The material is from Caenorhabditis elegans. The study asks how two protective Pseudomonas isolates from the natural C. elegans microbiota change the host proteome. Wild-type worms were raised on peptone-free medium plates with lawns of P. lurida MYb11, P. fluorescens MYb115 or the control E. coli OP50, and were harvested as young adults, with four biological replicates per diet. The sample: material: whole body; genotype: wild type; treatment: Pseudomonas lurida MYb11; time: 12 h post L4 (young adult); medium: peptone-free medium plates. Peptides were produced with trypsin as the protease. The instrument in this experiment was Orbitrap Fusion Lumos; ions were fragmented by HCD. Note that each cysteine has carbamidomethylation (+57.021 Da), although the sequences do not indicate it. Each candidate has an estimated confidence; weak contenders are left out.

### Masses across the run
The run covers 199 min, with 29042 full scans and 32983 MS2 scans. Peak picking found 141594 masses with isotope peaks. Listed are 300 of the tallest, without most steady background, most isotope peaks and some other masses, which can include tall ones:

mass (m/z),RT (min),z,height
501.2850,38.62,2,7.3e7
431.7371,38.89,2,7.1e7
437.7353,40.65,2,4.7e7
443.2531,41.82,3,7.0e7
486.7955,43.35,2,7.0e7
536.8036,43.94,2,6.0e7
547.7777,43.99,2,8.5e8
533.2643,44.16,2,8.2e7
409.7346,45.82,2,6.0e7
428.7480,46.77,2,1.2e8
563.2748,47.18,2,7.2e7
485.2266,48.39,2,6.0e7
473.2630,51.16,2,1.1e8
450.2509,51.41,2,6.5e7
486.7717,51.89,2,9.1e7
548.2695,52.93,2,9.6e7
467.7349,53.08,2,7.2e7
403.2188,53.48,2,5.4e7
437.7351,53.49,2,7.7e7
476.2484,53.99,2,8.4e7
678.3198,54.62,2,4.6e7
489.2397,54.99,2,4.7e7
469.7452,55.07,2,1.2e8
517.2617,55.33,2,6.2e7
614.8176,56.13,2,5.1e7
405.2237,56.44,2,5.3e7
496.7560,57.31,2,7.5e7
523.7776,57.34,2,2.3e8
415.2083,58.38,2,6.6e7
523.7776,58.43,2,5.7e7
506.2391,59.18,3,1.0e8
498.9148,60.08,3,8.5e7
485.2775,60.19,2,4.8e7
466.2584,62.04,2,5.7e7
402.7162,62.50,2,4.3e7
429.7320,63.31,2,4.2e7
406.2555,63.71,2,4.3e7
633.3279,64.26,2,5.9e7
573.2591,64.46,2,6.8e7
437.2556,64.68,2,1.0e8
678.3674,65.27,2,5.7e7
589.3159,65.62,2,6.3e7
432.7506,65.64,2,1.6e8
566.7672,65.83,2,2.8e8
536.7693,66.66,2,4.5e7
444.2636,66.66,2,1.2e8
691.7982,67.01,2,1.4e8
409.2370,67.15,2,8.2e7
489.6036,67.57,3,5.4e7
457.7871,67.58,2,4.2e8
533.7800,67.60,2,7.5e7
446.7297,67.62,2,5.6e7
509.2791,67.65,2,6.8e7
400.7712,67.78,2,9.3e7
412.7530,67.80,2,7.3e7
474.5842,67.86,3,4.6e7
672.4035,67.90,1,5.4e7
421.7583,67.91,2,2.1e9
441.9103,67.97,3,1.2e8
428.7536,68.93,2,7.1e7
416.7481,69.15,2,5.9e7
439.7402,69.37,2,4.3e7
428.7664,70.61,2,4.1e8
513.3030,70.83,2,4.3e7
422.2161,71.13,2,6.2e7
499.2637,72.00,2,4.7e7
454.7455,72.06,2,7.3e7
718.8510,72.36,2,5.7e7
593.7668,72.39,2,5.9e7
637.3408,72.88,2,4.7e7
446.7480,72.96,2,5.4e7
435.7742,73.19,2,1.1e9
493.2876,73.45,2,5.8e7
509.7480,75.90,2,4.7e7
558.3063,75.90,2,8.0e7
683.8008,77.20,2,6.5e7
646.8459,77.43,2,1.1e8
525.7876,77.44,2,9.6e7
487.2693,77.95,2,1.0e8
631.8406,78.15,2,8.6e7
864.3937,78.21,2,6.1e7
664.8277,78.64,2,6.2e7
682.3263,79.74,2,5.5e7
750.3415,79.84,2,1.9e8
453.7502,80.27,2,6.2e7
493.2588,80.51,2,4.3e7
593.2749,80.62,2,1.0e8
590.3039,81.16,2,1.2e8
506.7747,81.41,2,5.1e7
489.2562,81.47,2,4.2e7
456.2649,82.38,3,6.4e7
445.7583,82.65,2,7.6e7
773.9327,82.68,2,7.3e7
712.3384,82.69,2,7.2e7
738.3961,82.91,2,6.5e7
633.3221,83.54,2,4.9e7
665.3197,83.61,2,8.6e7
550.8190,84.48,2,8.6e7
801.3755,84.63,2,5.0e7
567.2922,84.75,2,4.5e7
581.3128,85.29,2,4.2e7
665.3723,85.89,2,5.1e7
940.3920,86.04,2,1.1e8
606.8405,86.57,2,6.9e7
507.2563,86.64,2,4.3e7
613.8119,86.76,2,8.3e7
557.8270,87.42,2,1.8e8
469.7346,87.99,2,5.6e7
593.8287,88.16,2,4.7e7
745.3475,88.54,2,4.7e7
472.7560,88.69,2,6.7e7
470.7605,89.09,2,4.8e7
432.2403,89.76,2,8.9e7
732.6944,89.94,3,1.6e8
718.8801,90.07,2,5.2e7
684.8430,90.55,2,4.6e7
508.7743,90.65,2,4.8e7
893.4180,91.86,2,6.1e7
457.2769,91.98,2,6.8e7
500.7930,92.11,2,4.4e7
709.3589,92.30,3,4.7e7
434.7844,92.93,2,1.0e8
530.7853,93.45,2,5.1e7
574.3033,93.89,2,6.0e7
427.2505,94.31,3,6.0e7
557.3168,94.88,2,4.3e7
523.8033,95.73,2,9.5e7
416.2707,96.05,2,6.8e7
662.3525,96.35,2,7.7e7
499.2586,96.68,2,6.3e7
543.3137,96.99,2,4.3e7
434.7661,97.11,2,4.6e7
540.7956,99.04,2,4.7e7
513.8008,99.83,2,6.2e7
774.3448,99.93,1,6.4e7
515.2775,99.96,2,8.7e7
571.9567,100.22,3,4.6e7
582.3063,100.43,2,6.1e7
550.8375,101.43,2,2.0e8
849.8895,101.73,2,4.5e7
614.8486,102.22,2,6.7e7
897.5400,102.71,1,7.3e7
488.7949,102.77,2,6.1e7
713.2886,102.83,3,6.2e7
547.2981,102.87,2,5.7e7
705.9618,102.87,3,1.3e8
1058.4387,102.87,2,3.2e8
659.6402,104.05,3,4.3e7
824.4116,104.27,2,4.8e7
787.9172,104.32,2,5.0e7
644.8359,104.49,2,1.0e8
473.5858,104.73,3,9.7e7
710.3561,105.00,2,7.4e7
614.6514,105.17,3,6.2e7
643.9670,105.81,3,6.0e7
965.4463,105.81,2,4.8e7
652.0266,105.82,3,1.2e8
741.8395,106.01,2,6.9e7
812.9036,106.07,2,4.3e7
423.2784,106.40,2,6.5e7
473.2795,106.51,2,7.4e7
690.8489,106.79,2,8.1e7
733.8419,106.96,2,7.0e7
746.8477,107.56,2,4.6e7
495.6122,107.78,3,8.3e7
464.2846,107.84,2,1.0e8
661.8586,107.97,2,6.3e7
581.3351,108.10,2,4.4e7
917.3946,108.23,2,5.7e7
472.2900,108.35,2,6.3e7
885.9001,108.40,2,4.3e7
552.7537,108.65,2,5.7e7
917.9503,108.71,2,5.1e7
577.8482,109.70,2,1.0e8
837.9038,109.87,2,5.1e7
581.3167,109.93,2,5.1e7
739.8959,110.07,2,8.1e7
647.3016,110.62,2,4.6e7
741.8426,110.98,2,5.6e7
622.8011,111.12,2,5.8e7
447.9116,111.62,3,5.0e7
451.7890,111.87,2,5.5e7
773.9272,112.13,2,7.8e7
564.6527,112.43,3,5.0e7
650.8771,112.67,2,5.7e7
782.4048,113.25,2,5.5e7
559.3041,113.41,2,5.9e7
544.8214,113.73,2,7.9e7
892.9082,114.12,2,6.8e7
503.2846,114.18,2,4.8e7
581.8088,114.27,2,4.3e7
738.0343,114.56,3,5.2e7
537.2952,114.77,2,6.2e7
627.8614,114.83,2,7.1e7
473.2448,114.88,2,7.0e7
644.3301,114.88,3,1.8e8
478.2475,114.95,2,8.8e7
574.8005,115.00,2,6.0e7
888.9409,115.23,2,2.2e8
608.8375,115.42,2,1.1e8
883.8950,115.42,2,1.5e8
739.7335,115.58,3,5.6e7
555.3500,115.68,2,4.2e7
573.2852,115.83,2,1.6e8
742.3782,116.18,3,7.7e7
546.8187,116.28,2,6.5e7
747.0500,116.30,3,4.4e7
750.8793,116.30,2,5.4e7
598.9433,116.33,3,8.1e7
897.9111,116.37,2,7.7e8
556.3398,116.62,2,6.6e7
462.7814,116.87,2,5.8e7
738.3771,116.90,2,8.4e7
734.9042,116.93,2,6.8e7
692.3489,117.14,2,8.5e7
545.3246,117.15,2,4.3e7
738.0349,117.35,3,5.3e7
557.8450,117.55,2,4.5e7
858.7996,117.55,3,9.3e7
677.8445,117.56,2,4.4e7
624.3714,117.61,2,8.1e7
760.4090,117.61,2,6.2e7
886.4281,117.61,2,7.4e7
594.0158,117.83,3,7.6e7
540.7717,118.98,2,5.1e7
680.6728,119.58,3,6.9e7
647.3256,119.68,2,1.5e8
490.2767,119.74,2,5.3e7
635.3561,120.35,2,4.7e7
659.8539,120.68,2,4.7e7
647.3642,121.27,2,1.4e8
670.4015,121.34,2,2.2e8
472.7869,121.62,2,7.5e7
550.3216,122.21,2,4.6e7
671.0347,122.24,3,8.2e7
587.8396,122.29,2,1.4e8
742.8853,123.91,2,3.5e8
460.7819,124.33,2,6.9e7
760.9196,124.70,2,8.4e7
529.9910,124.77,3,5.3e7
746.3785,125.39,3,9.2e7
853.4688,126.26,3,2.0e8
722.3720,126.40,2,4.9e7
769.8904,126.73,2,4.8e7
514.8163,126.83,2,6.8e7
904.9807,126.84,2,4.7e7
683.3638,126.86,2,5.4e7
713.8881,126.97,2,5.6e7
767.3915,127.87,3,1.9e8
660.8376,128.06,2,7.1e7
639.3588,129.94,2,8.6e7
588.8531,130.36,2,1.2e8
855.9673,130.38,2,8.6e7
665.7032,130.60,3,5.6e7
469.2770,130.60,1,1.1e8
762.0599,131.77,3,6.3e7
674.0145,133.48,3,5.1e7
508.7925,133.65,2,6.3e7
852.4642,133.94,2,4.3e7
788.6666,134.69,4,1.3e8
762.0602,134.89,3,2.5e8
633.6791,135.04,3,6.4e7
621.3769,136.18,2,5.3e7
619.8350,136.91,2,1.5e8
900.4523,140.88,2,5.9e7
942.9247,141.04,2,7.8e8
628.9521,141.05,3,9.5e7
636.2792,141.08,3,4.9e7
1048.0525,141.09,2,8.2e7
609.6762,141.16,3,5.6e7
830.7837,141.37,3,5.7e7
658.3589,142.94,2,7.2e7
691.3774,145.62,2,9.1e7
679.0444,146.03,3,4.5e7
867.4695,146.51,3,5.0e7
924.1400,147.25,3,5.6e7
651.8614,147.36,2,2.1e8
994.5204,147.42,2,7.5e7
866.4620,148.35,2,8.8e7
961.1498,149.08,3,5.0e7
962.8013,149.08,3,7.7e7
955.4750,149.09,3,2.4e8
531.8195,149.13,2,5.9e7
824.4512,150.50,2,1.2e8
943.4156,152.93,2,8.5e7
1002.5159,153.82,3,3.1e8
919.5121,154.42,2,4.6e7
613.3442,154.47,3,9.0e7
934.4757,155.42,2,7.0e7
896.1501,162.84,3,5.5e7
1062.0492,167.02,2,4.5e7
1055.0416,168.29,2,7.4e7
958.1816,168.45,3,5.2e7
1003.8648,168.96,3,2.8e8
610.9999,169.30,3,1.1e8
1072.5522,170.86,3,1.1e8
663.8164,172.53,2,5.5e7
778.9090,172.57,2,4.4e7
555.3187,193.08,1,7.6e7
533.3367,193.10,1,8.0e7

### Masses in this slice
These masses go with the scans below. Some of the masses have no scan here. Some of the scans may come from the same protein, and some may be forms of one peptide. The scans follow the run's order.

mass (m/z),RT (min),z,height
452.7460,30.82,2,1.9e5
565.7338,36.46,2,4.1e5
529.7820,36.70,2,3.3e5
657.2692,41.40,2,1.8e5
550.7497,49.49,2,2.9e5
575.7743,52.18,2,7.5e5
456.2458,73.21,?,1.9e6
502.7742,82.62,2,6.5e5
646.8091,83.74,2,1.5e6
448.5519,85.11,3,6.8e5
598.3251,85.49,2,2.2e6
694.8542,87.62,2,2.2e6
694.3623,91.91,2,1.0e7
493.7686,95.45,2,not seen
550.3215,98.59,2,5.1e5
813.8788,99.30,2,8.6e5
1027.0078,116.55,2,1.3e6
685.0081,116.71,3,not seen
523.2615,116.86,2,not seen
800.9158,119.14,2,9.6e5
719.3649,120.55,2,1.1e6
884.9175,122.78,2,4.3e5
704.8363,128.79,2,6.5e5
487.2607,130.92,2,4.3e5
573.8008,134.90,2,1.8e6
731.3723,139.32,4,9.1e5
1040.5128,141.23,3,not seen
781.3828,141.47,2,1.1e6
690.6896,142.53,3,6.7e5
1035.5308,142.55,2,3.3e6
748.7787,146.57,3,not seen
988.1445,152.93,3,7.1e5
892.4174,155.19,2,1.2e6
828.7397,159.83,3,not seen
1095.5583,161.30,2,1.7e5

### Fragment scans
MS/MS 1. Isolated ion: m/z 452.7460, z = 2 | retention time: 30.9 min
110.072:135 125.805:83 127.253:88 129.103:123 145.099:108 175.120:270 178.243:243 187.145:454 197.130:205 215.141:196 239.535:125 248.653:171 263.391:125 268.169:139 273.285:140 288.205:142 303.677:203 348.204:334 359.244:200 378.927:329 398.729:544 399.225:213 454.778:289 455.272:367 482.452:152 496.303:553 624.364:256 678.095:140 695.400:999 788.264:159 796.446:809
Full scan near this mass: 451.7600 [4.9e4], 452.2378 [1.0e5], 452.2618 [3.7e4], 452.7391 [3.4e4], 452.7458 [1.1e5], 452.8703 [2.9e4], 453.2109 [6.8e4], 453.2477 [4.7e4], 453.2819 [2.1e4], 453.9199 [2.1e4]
Peptide: unassigned

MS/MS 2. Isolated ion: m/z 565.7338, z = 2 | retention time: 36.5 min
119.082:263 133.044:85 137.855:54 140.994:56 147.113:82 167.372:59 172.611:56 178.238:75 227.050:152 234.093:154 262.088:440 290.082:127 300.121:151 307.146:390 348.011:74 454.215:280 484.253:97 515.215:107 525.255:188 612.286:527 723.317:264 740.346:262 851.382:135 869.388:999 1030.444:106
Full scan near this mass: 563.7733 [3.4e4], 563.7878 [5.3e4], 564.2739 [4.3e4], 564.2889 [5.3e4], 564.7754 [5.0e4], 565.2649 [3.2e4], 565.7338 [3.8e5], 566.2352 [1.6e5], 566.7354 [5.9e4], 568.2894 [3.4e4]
Peptide: TCEQSAFCK
Match confidence: 0.99
Other candidates: none found
Interpreted peaks: 869.388 = y7; 612.286 = y5; 262.088 = b2; 307.146 = y2; 454.215 = y3; 723.317 = y6-NH3; 740.346 = y6; 525.255 = y4; 234.093 = a2; 851.382 = y7-H2O; 290.082 = int. CE; 515.215 = y8++; 133.044 = imm C(cam); 147.113 = y1

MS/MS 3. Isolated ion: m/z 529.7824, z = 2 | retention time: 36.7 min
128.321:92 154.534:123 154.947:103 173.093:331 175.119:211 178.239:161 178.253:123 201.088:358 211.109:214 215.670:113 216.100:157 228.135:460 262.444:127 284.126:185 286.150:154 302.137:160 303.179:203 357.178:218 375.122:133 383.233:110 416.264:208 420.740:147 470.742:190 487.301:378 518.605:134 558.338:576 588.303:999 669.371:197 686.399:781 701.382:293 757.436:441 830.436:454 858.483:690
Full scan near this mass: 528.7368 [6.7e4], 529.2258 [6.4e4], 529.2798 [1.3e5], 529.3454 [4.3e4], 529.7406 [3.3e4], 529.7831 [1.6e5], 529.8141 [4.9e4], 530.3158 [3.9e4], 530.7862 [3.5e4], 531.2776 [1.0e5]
Peptide: AETAQAAIQR
Match confidence: 0.99
Other candidates: none found
Interpreted peaks: 686.399 = y6; 858.483 = y8; 558.338 = y5; 757.436 = y7; 487.301 = y4; 201.088 = b2; 173.093 = a2; 175.119 = y1; 416.264 = y3; 303.179 = y2; 669.371 = y6-NH3; 284.126 = b3-H2O; 302.137 = b3; 286.150 = y2-NH3; 420.740 = y8-H2O++

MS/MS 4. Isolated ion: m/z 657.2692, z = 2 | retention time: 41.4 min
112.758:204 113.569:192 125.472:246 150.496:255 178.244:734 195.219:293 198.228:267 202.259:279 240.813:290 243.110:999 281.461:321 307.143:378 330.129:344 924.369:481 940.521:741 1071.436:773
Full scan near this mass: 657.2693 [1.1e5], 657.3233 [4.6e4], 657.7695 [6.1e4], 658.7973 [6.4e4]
Peptide: NQFETEEECK
Match confidence: 0.90
Other candidates: none found
Interpreted peaks: 243.110 = b2; 1071.436 = y8; 924.369 = y7; 307.143 = y2

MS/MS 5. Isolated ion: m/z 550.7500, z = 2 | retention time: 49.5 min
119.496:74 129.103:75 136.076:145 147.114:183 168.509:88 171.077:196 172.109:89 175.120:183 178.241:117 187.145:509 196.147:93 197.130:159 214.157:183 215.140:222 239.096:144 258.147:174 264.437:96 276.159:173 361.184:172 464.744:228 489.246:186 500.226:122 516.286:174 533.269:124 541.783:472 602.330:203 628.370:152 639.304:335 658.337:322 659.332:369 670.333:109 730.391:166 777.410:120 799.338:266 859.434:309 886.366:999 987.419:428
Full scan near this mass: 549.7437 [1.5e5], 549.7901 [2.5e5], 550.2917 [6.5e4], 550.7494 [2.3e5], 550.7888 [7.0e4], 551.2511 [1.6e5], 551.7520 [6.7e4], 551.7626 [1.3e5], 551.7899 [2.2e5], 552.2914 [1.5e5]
Peptide: LTSCSFEEK
Match confidence: 0.99
Other candidates: none found
Interpreted peaks: 886.366 = y7; 187.145 = a2; 987.419 = y8; 639.304 = y5; 799.338 = y6; 215.140 = b2; 147.114 = y1; 258.147 = y2-H2O; 276.159 = y2; 197.130 = b2-H2O; 129.103 = y1-H2O

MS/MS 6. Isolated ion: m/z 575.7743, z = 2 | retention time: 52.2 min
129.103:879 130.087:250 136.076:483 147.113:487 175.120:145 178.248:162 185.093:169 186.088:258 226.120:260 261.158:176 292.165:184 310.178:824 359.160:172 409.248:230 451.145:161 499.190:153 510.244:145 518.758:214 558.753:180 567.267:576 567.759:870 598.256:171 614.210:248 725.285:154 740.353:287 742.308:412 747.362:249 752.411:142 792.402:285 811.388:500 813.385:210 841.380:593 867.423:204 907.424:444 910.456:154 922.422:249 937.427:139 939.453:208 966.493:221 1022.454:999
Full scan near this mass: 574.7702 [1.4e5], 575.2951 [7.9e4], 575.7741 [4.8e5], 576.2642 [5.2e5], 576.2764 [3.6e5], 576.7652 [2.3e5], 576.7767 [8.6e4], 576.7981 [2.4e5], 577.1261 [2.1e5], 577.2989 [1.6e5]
Peptide: KDDGYYVYK
Match confidence: 0.99
Other candidates: none found
Interpreted peaks: 1022.454 = y8; 129.103 = y1-H2O; 310.178 = y2; 841.380 = b7; 567.267 = precursor-NH3++; 147.113 = y1; 136.076 = imm Y; 907.424 = y7; 742.308 = b6; 792.402 = y6; 226.120 = b2-H2O; 130.087 = y1-NH3; 409.248 = y3; 813.385 = a7; 292.165 = y2-H2O; 359.160 = b3; 725.285 = b6-NH3

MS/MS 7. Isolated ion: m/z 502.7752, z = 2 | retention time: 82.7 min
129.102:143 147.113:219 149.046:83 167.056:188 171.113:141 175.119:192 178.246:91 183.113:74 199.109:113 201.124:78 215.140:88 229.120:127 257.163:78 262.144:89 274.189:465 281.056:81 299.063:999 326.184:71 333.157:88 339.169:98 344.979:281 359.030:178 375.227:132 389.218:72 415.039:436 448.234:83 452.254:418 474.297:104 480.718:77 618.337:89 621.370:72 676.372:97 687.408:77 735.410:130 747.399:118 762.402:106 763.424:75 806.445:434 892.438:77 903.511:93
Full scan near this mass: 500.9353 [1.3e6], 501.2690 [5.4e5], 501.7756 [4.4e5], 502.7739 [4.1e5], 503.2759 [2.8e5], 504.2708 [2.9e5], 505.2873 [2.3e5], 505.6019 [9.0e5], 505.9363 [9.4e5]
Peptide: TPANFVLDK
Match confidence: 0.99
Other candidates: none found
Interpreted peaks: 806.445 = y7; 452.254 = y8++; 147.113 = y1; 129.102 = y1-H2O; 171.113 = a2; 375.227 = y3; 735.410 = y6; 199.109 = b2; 474.297 = y4; 903.511 = y8; 262.144 = y2; 333.157 = int. ANF; 621.370 = y5

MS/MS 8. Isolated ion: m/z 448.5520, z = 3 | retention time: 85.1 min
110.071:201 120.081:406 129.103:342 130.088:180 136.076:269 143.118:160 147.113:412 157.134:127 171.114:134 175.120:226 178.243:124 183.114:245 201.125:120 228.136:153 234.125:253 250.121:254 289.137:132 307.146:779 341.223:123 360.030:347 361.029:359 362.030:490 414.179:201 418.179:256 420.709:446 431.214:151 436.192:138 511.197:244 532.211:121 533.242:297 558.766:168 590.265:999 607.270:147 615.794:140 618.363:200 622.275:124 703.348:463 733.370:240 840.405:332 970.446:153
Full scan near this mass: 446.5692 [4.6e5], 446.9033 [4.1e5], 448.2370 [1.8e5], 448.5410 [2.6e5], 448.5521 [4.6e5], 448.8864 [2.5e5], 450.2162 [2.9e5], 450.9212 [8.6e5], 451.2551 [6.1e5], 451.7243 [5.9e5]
Peptide: LNFEHLGPECK
Match confidence: 0.99
Other candidates: none found
Interpreted peaks: 590.265 = y5; 307.146 = y2; 703.348 = y6; 420.709 = y7++; 147.113 = y1; 120.081 = imm F; 129.103 = y1-H2O; 840.405 = y7; 533.242 = y4; 418.179 = y3-H2O; 110.071 = imm H; 414.179 = int. FEH; 130.088 = y1-NH3; 558.766 = y9++; 143.118 = int. LG-CO; 228.136 = b2; 607.270 = y10-NH3++; 615.794 = y10++; 436.192 = y3; 171.114 = int. LG; 289.137 = y2-H2O

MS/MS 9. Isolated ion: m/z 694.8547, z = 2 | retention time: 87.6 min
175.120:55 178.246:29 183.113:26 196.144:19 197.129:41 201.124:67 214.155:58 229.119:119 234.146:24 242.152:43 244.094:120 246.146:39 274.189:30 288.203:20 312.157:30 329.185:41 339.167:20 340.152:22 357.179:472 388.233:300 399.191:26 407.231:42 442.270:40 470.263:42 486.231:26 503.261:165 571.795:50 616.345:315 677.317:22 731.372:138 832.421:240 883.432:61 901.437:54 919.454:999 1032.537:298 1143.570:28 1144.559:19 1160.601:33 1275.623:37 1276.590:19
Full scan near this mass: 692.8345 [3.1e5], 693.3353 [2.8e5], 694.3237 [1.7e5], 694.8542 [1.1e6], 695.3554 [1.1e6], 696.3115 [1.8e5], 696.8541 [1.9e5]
Peptide: LDQISTDLN(+0.98)NVR
Match confidence: 0.98
Other candidates: none found
Interpreted peaks: 919.454 = y8; 357.179 = b3; 616.345 = y5; 388.233 = y3; 1032.537 = y9; 832.421 = y7; 503.261 = y4; 731.372 = y6; 244.094 = int. DQ; 229.119 = b2; 201.124 = a2; 214.155 = int. QI-CO; 175.120 = y1; 901.437 = y8-H2O; 571.795 = y10-H2O++; 242.152 = int. QI; 470.263 = b4; 329.185 = a3; 442.270 = a4; 1275.623 = y11; 1160.601 = y10; 274.189 = y2; 1143.570 = y10-NH3; 486.231 = y4-NH3; 340.152 = b3-NH3; 339.167 = b3-H2O

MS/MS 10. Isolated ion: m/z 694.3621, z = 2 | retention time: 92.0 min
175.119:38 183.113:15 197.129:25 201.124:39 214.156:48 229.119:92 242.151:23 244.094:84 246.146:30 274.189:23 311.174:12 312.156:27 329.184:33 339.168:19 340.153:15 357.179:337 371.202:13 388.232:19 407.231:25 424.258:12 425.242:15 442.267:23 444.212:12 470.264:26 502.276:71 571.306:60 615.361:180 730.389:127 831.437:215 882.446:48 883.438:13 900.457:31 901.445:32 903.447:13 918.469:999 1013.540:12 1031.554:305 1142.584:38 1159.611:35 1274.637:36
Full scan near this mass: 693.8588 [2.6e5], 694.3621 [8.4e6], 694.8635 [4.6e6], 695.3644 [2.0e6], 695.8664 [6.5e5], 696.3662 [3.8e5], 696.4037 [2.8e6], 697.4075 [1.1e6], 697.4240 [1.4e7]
Against scan 9, the neutral mass is about 0.99 Da lighter. Recurring here: scan 9's b2, b3, b4, y1, y2 and y3. Moved by the same mass: that scan's y4 to 502.276, y5 to 615.361, y6 to 730.389, y7 to 831.437, y8 to 918.469.
Peptide: LDQISTDLNNVR
Match confidence: 0.99
Other candidates: none found
Interpreted peaks: 918.469 = y8; 357.179 = b3; 1031.554 = y9; 831.437 = y7; 615.361 = y5; 730.389 = y6; 229.119 = b2; 244.094 = int. DQ; 502.276 = y4; 571.306 = y10-H2O++; 214.156 = int. QI-CO; 201.124 = a2; 1142.584 = y10-NH3; 175.119 = y1; 1274.637 = y11; 1159.611 = y10; 329.184 = a3; 901.445 = y8-NH3; 900.457 = y8-H2O; 470.264 = b4; 242.151 = int. QI; 442.267 = a4; 274.189 = y2; 388.232 = y3; 339.168 = b3-H2O; 340.153 = b3-NH3; 371.202 = y3-NH3; 1013.540 = y9-H2O; 444.212 = int. DQIS

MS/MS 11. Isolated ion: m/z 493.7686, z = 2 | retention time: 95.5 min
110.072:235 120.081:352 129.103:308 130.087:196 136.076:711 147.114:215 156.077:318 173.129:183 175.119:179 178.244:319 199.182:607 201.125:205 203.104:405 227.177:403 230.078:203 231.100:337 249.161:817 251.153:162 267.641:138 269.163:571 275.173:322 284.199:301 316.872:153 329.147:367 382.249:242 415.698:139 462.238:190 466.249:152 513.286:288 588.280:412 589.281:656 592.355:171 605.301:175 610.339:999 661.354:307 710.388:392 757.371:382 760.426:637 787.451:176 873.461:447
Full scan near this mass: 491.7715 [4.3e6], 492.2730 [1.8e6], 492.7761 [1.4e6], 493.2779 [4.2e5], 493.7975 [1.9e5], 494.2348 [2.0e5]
Peptide: IYDNVILH
Match confidence: 0.98
Other candidates: none found
Interpreted peaks: 249.161 = a2; 136.076 = imm Y; 269.163 = y2; 873.461 = y7; 588.280 = b5-NH3; 710.388 = y6; 329.147 = int. DNV; 156.077 = y1; 382.249 = y3; 110.072 = imm H; 605.301 = b5; 251.153 = y2-H2O

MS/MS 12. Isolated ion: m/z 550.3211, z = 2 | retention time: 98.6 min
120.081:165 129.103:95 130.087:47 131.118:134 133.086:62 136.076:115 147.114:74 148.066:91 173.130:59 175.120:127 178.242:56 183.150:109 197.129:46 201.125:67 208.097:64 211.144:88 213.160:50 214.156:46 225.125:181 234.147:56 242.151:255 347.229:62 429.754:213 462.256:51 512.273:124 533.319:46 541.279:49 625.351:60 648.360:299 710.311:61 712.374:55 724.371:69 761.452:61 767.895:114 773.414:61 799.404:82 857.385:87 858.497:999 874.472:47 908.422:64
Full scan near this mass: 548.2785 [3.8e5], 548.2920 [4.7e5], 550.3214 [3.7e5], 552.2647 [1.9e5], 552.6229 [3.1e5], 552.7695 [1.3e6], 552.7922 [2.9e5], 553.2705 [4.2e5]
Peptide: LQPISVDLSK
Match confidence: 0.99
Other candidates: none found
Interpreted peaks: 858.497 = y8; 648.360 = y6; 242.151 = b2; 429.754 = y8++; 225.125 = b2-NH3; 512.273 = int. PISVD; 183.150 = int. PI-CO; 129.103 = y1-H2O; 211.144 = int. PI; 147.114 = y1; 201.125 = int. IS; 347.229 = y3; 761.452 = y7; 173.130 = int. IS-CO; 234.147 = y2; 462.256 = y4; 130.087 = y1-NH3; 214.156 = a2

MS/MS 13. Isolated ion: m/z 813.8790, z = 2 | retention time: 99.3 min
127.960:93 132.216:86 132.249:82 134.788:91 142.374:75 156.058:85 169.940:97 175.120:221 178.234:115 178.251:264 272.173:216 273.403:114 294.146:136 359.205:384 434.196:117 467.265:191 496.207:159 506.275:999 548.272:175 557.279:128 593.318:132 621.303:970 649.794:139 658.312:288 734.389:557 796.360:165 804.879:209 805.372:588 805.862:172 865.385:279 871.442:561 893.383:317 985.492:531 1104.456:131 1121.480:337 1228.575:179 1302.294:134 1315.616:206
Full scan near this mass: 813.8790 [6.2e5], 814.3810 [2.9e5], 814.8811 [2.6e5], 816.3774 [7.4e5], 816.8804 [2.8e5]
Peptide: (-17.03)-QSISDQNHIDFSPR
Match confidence: 0.99
Other candidates: none found
Interpreted peaks: 506.275 = y4; 621.303 = y5; 805.372 = precursor-NH3++; 871.442 = y7; 734.389 = y6; 985.492 = y8; 359.205 = y3; 1121.480 = b10; 893.383 = b8; 658.312 = y11++; 865.385 = a8; 175.120 = y1; 272.173 = y2; 804.879 = precursor-H2O++; 1315.616 = y11; 1228.575 = y10; 548.272 = y9-H2O++; 496.207 = b5-H2O; 649.794 = y11-NH3++; 294.146 = b3-H2O; 1104.456 = b10-NH3; 557.279 = y9++

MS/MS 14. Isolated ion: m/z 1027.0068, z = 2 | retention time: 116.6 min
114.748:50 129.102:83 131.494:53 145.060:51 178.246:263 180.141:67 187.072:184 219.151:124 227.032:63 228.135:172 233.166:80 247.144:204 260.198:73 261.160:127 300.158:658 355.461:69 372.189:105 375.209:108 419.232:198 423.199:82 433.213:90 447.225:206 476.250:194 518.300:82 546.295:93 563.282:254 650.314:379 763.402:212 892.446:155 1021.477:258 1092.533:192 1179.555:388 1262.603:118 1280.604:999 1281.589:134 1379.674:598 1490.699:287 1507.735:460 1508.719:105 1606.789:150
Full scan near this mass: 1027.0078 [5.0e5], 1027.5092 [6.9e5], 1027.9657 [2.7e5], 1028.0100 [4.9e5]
Peptide: GELFVQVTSAEELSSSNQK
Match confidence: 0.99
Other candidates: none found
Interpreted peaks: 1280.604 = y12; 300.158 = b3; 1379.674 = y13; 1507.735 = y14; 1179.555 = y11; 650.314 = y6; 1490.699 = y14-NH3; 1021.477 = y9; 563.282 = y5; 763.402 = y7; 447.225 = b4; 247.144 = int. FV; 419.232 = a4; 476.250 = y4; 1092.533 = y10; 187.072 = b2; 228.135 = int. VQ; 892.446 = y8; 1606.789 = y15; 261.160 = int. LF; 219.151 = int. FV-CO; 1262.603 = y12-H2O; 372.189 = y3-NH3; 546.295 = b5; 129.102 = y1-H2O; 518.300 = a5; 233.166 = int. LF-CO

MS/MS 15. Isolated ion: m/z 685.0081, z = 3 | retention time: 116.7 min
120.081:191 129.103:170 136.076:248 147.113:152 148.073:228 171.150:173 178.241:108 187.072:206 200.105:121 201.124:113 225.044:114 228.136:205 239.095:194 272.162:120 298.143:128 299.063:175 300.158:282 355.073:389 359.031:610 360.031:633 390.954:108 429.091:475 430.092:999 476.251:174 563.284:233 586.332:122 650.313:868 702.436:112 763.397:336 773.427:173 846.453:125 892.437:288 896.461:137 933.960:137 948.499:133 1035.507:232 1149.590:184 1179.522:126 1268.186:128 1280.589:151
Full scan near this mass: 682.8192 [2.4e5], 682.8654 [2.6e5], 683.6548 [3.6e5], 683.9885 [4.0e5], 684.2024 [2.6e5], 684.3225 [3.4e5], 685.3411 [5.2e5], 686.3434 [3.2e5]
The same neutral mass as scan 14, at another charge and at about the same time. Shared peaks include scan 14's b2, b3, y4, y5, y6, y7, y8 and y12.
Peptide: GELFVQVTSAEELSSSNQK
Match confidence: 0.99
Other candidates: none found
Interpreted peaks: 650.313 = y6; 763.397 = y7; 892.437 = y8; 300.158 = b3; 563.284 = y5; 187.072 = b2; 120.081 = imm F; 476.251 = y4; 773.427 = b7; 129.103 = y1-H2O; 147.113 = y1; 1280.589 = y12; 933.960 = y17++; 272.162 = a3

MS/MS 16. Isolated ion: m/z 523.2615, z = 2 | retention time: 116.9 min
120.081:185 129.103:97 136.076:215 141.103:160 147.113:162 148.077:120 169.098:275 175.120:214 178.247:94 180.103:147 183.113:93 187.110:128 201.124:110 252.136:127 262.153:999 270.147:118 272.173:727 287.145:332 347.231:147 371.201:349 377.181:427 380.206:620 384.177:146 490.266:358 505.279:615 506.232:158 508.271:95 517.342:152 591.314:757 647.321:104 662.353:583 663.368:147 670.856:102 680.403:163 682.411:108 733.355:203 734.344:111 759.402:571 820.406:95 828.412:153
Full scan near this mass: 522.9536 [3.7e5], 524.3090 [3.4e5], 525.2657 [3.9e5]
Peptide: no confident match

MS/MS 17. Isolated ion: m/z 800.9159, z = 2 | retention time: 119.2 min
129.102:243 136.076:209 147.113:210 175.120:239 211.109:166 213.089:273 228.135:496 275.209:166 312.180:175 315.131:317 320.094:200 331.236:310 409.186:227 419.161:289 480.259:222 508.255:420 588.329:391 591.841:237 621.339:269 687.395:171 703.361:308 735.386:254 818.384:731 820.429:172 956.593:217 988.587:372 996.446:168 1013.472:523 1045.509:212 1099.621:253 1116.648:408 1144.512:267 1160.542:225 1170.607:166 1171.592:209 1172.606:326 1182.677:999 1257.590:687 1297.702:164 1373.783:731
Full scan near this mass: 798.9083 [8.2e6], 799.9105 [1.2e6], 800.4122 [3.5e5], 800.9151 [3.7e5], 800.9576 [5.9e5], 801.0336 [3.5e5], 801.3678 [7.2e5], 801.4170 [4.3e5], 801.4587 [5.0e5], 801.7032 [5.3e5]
Peptide: VGM(+15.99)DPEGDNILIAIK
Match confidence: 0.90
Other candidates: none found
Interpreted peaks: 1182.677 = y11; 331.236 = y3; 419.161 = b4; 129.102 = a2; 591.841 = y11++; 147.113 = y1; 320.094 = int. GM(+15.99)D; 1297.702 = y12

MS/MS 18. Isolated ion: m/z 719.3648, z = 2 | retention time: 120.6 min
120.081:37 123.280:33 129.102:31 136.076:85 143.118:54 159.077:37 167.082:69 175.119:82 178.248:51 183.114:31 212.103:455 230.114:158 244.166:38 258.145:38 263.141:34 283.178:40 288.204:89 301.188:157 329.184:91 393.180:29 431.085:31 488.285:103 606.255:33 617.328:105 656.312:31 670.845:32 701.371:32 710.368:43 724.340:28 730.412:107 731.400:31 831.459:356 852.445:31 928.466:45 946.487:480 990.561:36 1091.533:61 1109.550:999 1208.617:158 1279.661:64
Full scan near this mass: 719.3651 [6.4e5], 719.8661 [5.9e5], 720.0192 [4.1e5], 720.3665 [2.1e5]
Peptide: ASAVYDTLEAELR
Match confidence: 0.99
Other candidates: none found
Interpreted peaks: 1109.550 = y9; 946.487 = y8; 212.103 = b3-H2O; 831.459 = y7; 230.114 = b3; 1208.617 = y10; 301.188 = a4; 730.412 = y6; 617.328 = y5; 488.285 = y4; 329.184 = b4; 288.204 = y2; 136.076 = imm Y; 175.119 = y1; 1279.661 = y11; 1091.533 = y9-H2O; 710.368 = precursor-H2O++; 258.145 = int. SAV; 159.077 = b2; 263.141 = int. VY

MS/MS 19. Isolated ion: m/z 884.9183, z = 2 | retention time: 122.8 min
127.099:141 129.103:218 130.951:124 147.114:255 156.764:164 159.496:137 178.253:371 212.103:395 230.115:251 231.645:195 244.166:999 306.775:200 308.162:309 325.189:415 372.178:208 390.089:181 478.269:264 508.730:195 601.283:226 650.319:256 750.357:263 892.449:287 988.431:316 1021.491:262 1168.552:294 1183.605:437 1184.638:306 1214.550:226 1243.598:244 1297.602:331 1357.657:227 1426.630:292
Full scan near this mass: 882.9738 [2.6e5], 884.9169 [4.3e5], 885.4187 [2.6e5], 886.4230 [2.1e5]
Peptide: QTLEEFEELGDAYPK
Match confidence: 0.99
Other candidates: none found
Interpreted peaks: 244.166 = y2; 325.189 = b3-H2O; 212.103 = b2-H2O; 1297.602 = y11; 988.431 = b8-H2O; 1168.552 = y10; 1426.630 = y12; 892.449 = y8; 478.269 = y4; 1021.491 = y9; 650.319 = y6; 147.114 = y1; 230.115 = b2; 601.283 = b5; 129.103 = y1-H2O; 372.178 = int. LEE

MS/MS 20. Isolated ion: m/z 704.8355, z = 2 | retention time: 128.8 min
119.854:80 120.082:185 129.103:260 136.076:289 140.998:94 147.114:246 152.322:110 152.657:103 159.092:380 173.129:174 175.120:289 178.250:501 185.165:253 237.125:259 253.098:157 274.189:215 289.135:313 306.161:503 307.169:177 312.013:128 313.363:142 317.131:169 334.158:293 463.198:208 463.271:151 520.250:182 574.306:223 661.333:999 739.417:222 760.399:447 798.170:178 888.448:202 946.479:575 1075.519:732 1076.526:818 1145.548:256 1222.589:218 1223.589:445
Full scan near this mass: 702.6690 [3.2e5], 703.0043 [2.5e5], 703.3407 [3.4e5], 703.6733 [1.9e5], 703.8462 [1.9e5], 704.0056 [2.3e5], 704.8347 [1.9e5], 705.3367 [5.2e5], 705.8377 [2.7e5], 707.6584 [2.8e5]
Peptide: WFEWVSGNEVR
Match confidence: 0.99
Other candidates: none found
Interpreted peaks: 661.333 = y6; 1076.526 = y9 isotope; 1075.519 = y9; 946.479 = y8; 306.161 = a2; 760.399 = y7; 159.092 = imm W; 334.158 = b2; 175.120 = y1; 574.306 = y5; 1222.589 = y10; 274.189 = y2; 463.198 = b3; 120.082 = imm F

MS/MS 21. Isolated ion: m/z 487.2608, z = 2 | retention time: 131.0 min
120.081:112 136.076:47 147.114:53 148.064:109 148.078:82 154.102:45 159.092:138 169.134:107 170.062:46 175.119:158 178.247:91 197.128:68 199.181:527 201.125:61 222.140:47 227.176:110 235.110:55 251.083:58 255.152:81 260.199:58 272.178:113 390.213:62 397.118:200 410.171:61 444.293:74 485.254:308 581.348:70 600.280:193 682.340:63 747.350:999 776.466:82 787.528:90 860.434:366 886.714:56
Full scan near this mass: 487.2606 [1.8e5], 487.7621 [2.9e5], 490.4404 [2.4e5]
Peptide: ILFDFYR
Match confidence: 0.99
Other candidates: none found
Interpreted peaks: 747.350 = y5; 199.181 = a2; 860.434 = y6; 485.254 = y3; 600.280 = y4; 175.119 = y1; 120.081 = imm F; 227.176 = b2; 410.171 = int. FDF; 136.076 = imm Y

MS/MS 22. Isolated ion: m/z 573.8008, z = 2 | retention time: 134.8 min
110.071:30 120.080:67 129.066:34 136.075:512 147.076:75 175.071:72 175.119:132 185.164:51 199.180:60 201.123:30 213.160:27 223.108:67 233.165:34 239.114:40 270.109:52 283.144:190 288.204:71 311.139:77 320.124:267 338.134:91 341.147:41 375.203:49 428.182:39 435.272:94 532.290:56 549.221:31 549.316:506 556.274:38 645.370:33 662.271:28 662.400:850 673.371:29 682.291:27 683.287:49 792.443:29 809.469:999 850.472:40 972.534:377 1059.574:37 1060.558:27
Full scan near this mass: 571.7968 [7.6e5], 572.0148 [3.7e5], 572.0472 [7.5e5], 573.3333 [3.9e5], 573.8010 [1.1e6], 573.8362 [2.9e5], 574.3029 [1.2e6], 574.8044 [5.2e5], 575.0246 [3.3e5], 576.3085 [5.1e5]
Peptide: SSYFLNFIR
Match confidence: 0.99
Other candidates: none found
Interpreted peaks: 809.469 = y6; 662.400 = y5; 136.075 = imm Y; 549.316 = y4; 972.534 = y7; 320.124 = b3-H2O; 283.144 = int. YF-CO; 175.119 = y1; 435.272 = y3; 338.134 = b3; 311.139 = int. YF; 147.076 = a2; 175.071 = b2; 288.204 = y2; 120.080 = imm F; 532.290 = y4-NH3; 375.203 = int. FLN; 1059.574 = y8; 645.370 = y5-NH3; 792.443 = y6-NH3

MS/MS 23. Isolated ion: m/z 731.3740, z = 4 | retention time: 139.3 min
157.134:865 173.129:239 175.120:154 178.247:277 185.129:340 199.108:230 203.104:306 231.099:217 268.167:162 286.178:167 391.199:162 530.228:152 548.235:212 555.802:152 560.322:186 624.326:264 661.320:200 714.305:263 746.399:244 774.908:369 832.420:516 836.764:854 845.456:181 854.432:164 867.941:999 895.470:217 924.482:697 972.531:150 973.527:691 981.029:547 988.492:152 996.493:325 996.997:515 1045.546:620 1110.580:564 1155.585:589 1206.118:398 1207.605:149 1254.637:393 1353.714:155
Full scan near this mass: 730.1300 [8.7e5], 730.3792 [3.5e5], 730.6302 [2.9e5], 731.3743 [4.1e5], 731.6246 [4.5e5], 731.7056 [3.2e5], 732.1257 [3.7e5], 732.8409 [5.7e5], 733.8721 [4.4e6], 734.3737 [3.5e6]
Peptide: AITEPTGYELLADSITHHGAVWTANVR
Match confidence: 0.99
Other candidates: none found
Interpreted peaks: 867.941 = y16++; 157.134 = a2; 836.764 = y23+++; 924.482 = y17++; 973.527 = y9; 1045.546 = y19++; 1155.585 = y21++; 1110.580 = y10; 981.029 = y18++; 832.420 = y15++; 1206.118 = y22++; 1254.637 = y23++; 774.908 = y14++; 185.129 = b2; 203.104 = int. TE-CO; 624.326 = y11++; 746.399 = y6; 199.108 = int. PT; 231.099 = int. TE; 548.235 = int. PTGYE; 661.320 = int. PTGYEL; 560.322 = y5; 845.456 = y7; 286.178 = b3; 268.167 = b3-H2O; 175.120 = y1; 555.802 = y10++

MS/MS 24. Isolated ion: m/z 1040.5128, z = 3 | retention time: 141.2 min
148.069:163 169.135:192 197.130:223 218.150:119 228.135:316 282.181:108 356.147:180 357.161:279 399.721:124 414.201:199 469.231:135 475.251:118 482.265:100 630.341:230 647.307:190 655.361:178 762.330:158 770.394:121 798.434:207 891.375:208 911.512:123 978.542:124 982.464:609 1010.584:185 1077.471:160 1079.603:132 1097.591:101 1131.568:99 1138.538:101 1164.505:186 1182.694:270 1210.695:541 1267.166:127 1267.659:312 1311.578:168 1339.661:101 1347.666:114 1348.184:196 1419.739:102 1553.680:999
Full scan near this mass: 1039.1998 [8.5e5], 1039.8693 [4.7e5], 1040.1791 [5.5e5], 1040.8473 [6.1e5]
Peptide: RYVPNPALVSLPEELEFSSVEN(+0.98)GDQEAK selected as M+1
Match confidence: 0.90
Other candidates: none found
Interpreted peaks: 1553.680 = y14; 1210.695 = b11; 630.341 = b5; 197.130 = int. VP; 891.375 = y8; 798.434 = b7; 169.135 = int. VP-CO; 647.307 = y6; 1164.505 = y11; 1010.584 = b9; 356.147 = int. PEE; 1311.578 = y12; 1077.471 = y10; 762.330 = y7; 469.231 = int. LPEE; 1079.603 = b10-H2O; 399.721 = b7++; 911.512 = b8; 218.150 = y2; 475.251 = y4; 282.181 = int. PAL

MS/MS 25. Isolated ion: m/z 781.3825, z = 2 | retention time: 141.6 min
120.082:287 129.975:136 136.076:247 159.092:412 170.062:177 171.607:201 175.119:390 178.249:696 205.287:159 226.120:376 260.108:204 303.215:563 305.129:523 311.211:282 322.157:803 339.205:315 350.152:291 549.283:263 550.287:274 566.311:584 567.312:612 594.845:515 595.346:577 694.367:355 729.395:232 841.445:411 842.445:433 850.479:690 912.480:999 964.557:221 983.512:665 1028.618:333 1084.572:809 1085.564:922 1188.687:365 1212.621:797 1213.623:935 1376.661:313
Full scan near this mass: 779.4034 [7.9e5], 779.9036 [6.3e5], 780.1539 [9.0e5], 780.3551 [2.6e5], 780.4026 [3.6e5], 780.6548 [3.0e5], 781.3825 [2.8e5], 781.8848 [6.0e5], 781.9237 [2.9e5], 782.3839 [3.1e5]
Peptide: WYQTAAFQPFFR
Match confidence: 0.99
Other candidates: none found
Interpreted peaks: 912.480 = y7; 1213.623 = y10 isotope; 1084.572 = y9; 322.157 = a2; 1212.621 = y10; 983.512 = y8; 566.311 = y4; 842.445 = y6 isotope; 159.092 = imm W; 841.445 = y6; 175.119 = y1; 226.120 = int. QP; 694.367 = y5; 350.152 = b2; 120.082 = imm F; 549.283 = y4-NH3; 136.076 = imm Y

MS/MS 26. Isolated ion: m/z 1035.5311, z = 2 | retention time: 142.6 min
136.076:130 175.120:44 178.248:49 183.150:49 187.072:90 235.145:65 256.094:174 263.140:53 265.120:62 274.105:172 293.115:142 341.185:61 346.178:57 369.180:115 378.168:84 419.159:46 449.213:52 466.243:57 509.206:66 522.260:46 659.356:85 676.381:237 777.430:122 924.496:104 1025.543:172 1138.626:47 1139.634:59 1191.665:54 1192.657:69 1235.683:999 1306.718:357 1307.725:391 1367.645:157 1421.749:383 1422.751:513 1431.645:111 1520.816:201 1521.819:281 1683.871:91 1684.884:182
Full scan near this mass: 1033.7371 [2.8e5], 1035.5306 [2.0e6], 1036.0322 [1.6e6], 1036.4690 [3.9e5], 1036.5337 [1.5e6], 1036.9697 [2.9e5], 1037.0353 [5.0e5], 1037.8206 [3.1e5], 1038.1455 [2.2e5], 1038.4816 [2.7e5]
Peptide: GESIYVDAPITFTPIYQR
Match confidence: 0.99
Other candidates: none found
Interpreted peaks: 1235.683 = y10; 1422.751 = y12 isotope; 1307.725 = y11 isotope; 1421.749 = y12; 1306.718 = y11; 1521.819 = y13 isotope; 676.381 = y5; 1520.816 = y13; 1684.884 = y14 isotope; 256.094 = b3-H2O; 274.105 = b3; 1025.543 = y8; 136.076 = imm Y; 777.430 = y6; 369.180 = b4-H2O; 924.496 = y7; 1683.871 = y14; 187.072 = b2; 659.356 = y5-NH3; 378.168 = int. YVD; 235.145 = int. YV-CO; 1139.634 = y9 isotope; 346.178 = int. FTP; 466.243 = y3; 263.140 = int. YV; 449.213 = y3-NH3; 1138.626 = y9; 175.120 = y1

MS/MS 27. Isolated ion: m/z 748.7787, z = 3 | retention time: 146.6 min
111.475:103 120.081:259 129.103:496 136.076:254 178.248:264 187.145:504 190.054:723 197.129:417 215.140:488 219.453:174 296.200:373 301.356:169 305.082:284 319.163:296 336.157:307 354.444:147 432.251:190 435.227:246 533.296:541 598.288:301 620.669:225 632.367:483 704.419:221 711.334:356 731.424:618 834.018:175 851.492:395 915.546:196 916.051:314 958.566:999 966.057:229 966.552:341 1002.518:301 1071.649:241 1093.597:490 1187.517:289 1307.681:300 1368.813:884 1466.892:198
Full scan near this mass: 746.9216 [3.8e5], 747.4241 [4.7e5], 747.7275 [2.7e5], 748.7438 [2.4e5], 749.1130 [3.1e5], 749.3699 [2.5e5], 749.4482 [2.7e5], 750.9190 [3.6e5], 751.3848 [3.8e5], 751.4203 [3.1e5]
Peptide: LTVTYAVKPSILGGLVVTIGDK
Match confidence: 0.99
Other candidates: none found
Interpreted peaks: 958.566 = y10; 1368.813 = y14; 731.424 = y7; 533.296 = y5; 187.145 = a2; 129.103 = y1-H2O; 215.140 = b2; 632.367 = y6; 197.129 = b2-H2O; 296.200 = b3-H2O; 966.552 = y19++ isotope; 916.051 = y18++ isotope; 336.157 = int. TYA; 319.163 = y3; 136.076 = imm Y; 435.227 = int. VTYA; 1071.649 = y11; 966.057 = y19++; 915.546 = y18++; 432.251 = y4; 834.018 = y17++

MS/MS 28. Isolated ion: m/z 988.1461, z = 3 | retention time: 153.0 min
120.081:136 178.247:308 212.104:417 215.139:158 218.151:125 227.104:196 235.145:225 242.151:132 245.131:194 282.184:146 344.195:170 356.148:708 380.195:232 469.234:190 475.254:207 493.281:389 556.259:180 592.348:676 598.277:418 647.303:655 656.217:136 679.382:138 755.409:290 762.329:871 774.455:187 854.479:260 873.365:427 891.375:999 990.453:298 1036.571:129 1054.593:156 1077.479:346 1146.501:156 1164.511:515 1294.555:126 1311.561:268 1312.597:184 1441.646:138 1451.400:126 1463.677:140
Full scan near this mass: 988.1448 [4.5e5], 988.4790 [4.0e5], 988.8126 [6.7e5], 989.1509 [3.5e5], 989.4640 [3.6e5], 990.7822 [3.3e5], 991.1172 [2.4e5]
Peptide: YVPNPALVSLPEELEFSSVEN(+0.98)GDQEAK
Match confidence: 0.90
Other candidates: none found
Interpreted peaks: 891.375 = y8; 762.329 = y7; 356.148 = int. PEE; 592.348 = int. PNPALV; 647.303 = y6; 1164.511 = y11; 873.365 = y8-H2O; 598.277 = int. PEELE; 212.104 = int. PN; 493.281 = int. PNPAL; 1077.479 = y10; 990.453 = y9; 755.409 = b7; 1311.561 = y12; 854.479 = b8; 380.195 = int. PNPA; 235.145 = a2; 475.254 = y4; 227.104 = int. PE; 245.131 = b2-H2O; 469.234 = int. LPEE; 1146.501 = y11-H2O; 1054.593 = b10; 282.184 = int. PAL; 120.081 = imm F; 1036.571 = b10-H2O; 1294.555 = y12-NH3; 218.151 = y2

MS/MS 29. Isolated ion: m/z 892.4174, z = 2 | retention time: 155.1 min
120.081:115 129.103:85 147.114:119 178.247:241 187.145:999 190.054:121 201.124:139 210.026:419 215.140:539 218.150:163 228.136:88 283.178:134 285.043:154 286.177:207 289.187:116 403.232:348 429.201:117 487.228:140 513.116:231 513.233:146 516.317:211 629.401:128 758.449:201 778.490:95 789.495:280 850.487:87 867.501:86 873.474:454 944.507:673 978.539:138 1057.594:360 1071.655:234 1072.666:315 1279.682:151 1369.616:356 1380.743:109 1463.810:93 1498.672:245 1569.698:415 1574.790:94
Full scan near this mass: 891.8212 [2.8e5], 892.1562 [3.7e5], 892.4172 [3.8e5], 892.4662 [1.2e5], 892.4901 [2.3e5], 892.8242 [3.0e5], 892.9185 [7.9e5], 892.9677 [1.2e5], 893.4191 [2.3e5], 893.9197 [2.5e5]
Peptide: unassigned

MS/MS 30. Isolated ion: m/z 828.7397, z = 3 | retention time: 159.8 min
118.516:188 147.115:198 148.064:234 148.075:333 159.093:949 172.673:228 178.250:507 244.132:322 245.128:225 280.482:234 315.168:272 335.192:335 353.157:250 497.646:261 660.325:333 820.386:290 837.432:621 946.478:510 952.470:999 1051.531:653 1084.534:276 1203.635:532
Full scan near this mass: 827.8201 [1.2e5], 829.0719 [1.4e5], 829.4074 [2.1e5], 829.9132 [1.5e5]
Peptide: SVGALWFNAAETWVDTQSSVTSK
Match confidence: 0.90
Other candidates: none found
Interpreted peaks: 952.470 = y9; 159.093 = y3-H2O++; 1051.531 = y10; 837.432 = y8; 946.478 = b9; 335.192 = y3; 244.132 = b3; 315.168 = b4; 147.115 = y1

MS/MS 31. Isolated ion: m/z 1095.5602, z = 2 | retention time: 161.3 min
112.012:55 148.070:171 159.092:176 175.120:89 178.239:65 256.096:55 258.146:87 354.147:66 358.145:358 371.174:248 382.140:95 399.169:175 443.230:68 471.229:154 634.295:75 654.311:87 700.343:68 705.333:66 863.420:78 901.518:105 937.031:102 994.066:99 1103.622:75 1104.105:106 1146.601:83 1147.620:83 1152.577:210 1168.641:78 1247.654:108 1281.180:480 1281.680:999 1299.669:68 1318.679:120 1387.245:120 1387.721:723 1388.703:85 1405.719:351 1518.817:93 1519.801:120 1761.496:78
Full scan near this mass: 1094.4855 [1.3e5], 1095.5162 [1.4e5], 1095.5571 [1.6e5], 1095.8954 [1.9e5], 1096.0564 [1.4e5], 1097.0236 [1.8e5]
Peptide: TVGIDDAISATGLLYSQFYR
Match confidence: 0.90
Other candidates: none found
Interpreted peaks: 1387.721 = y12-H2O; 1405.719 = y12; 1318.679 = y11; 1247.654 = y10; 1518.817 = y13; 175.120 = y1; 258.146 = b3; 654.311 = b7-H2O; 1388.703 = y12-NH3; 1146.601 = y9; 863.420 = y6; 700.343 = y5

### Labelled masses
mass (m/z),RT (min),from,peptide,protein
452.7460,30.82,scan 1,unknown,-
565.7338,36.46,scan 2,TCEQSAFCK,aagr-3
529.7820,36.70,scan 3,AETAQAAIQR,atg-7
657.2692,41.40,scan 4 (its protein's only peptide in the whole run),NQFETEEECK,spon-1 (rests on one peptide)
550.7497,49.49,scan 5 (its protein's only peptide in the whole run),LTSCSFEEK,KIF-binding protein (Q17680) (rests on one peptide)
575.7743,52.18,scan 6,KDDGYYVYK,aagr-3
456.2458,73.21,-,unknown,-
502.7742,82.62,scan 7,TPANFVLDK,C50D2.7
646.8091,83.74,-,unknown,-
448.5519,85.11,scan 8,LNFEHLGPECK,F14E5.2
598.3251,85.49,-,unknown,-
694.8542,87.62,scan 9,LDQISTDLN(+0.98)NVR,atp-3
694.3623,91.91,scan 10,LDQISTDLNNVR,atp-3
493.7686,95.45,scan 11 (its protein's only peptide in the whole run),IYDNVILH,srdh-1 (rests on one peptide)
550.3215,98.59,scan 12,LQPISVDLSK,atg-7
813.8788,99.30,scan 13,(-17.03)-QSISDQNHIDFSPR,F14E5.2
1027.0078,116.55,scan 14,GELFVQVTSAEELSSSNQK,atp-3
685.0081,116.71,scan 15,GELFVQVTSAEELSSSNQK,atp-3
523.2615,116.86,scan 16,unknown,-
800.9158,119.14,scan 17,VGM(+15.99)DPEGDNILIAIK,xpo-7
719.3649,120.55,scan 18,ASAVYDTLEAELR,xpo-7
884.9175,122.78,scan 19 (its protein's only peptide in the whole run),QTLEEFEELGDAYPK,tRNA (adenine(58)-N(1))-methyltransferase catalytic subunit TRMT61A (G5EGR8) (rests on one peptide)
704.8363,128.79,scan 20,WFEWVSGNEVR,aagr-3
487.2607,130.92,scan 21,ILFDFYR,atg-7
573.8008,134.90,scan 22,SSYFLNFIR,BTB domain-containing protein (Q20476)
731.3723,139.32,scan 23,AITEPTGYELLADSITHHGAVWTANVR,aagr-3
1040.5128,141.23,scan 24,RYVPNPALVSLPEELEFSSVEN(+0.98)GDQEAK selected as M+1,aagr-3
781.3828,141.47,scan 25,WYQTAAFQPFFR,aagr-3
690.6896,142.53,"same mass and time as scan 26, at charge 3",GESIYVDAPITFTPIYQR,aagr-3
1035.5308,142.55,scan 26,GESIYVDAPITFTPIYQR,aagr-3
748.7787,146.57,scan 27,LTVTYAVKPSILGGLVVTIGDK,atp-3
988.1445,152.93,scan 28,YVPNPALVSLPEELEFSSVEN(+0.98)GDQEAK,aagr-3
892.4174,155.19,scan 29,unknown,-
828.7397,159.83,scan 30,SVGALWFNAAETWVDTQSSVTSK,aagr-3
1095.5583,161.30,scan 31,TVGIDDAISATGLLYSQFYR,C50D2.7

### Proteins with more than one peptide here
- Scans 2, 6, 20, 23, 24, 25, 26, 28 and 30: 9 peptides of Glucosidase II subunit alpha (aagr-3, Q9U3F8). These scans cover residues 30-38, 42-68, 100-127, 269-291, 433-441, 623-634 and 739-767 of its 910 residues.
- Scans 3, 12 and 21: 3 peptides of Ubiquitin-like modifier-activating enzyme ATG7 (atg-7, G5EBK4). These scans cover residues 162-168, 281-290 and 382-391 of its 647 residues.
- Scans 7 and 31: 2 peptides of Probable ADP-dependent glucokinase (C50D2.7, Q86S40). These scans cover residues 430-438 and 476-495 of its 502 residues.
- Scans 8 and 13: 2 peptides of Golgi apparatus protein 1 homolog (F14E5.2, Q19459). These scans cover residues 805-815 and 936-949 of its 1149 residues.
- Scans 9, 10, 14, 15 and 27: 3 peptides of Oligomycin sensitivity conferral protein (atp-3, Q7JNG1). These scans cover residues 69-80, 152-170 and 186-207 of its 228 residues.
- Scans 17 and 18: 2 peptides of Exportin-7 (xpo-7, Q18476). These scans cover residues 575-587 and 966-980 of its 1096 residues.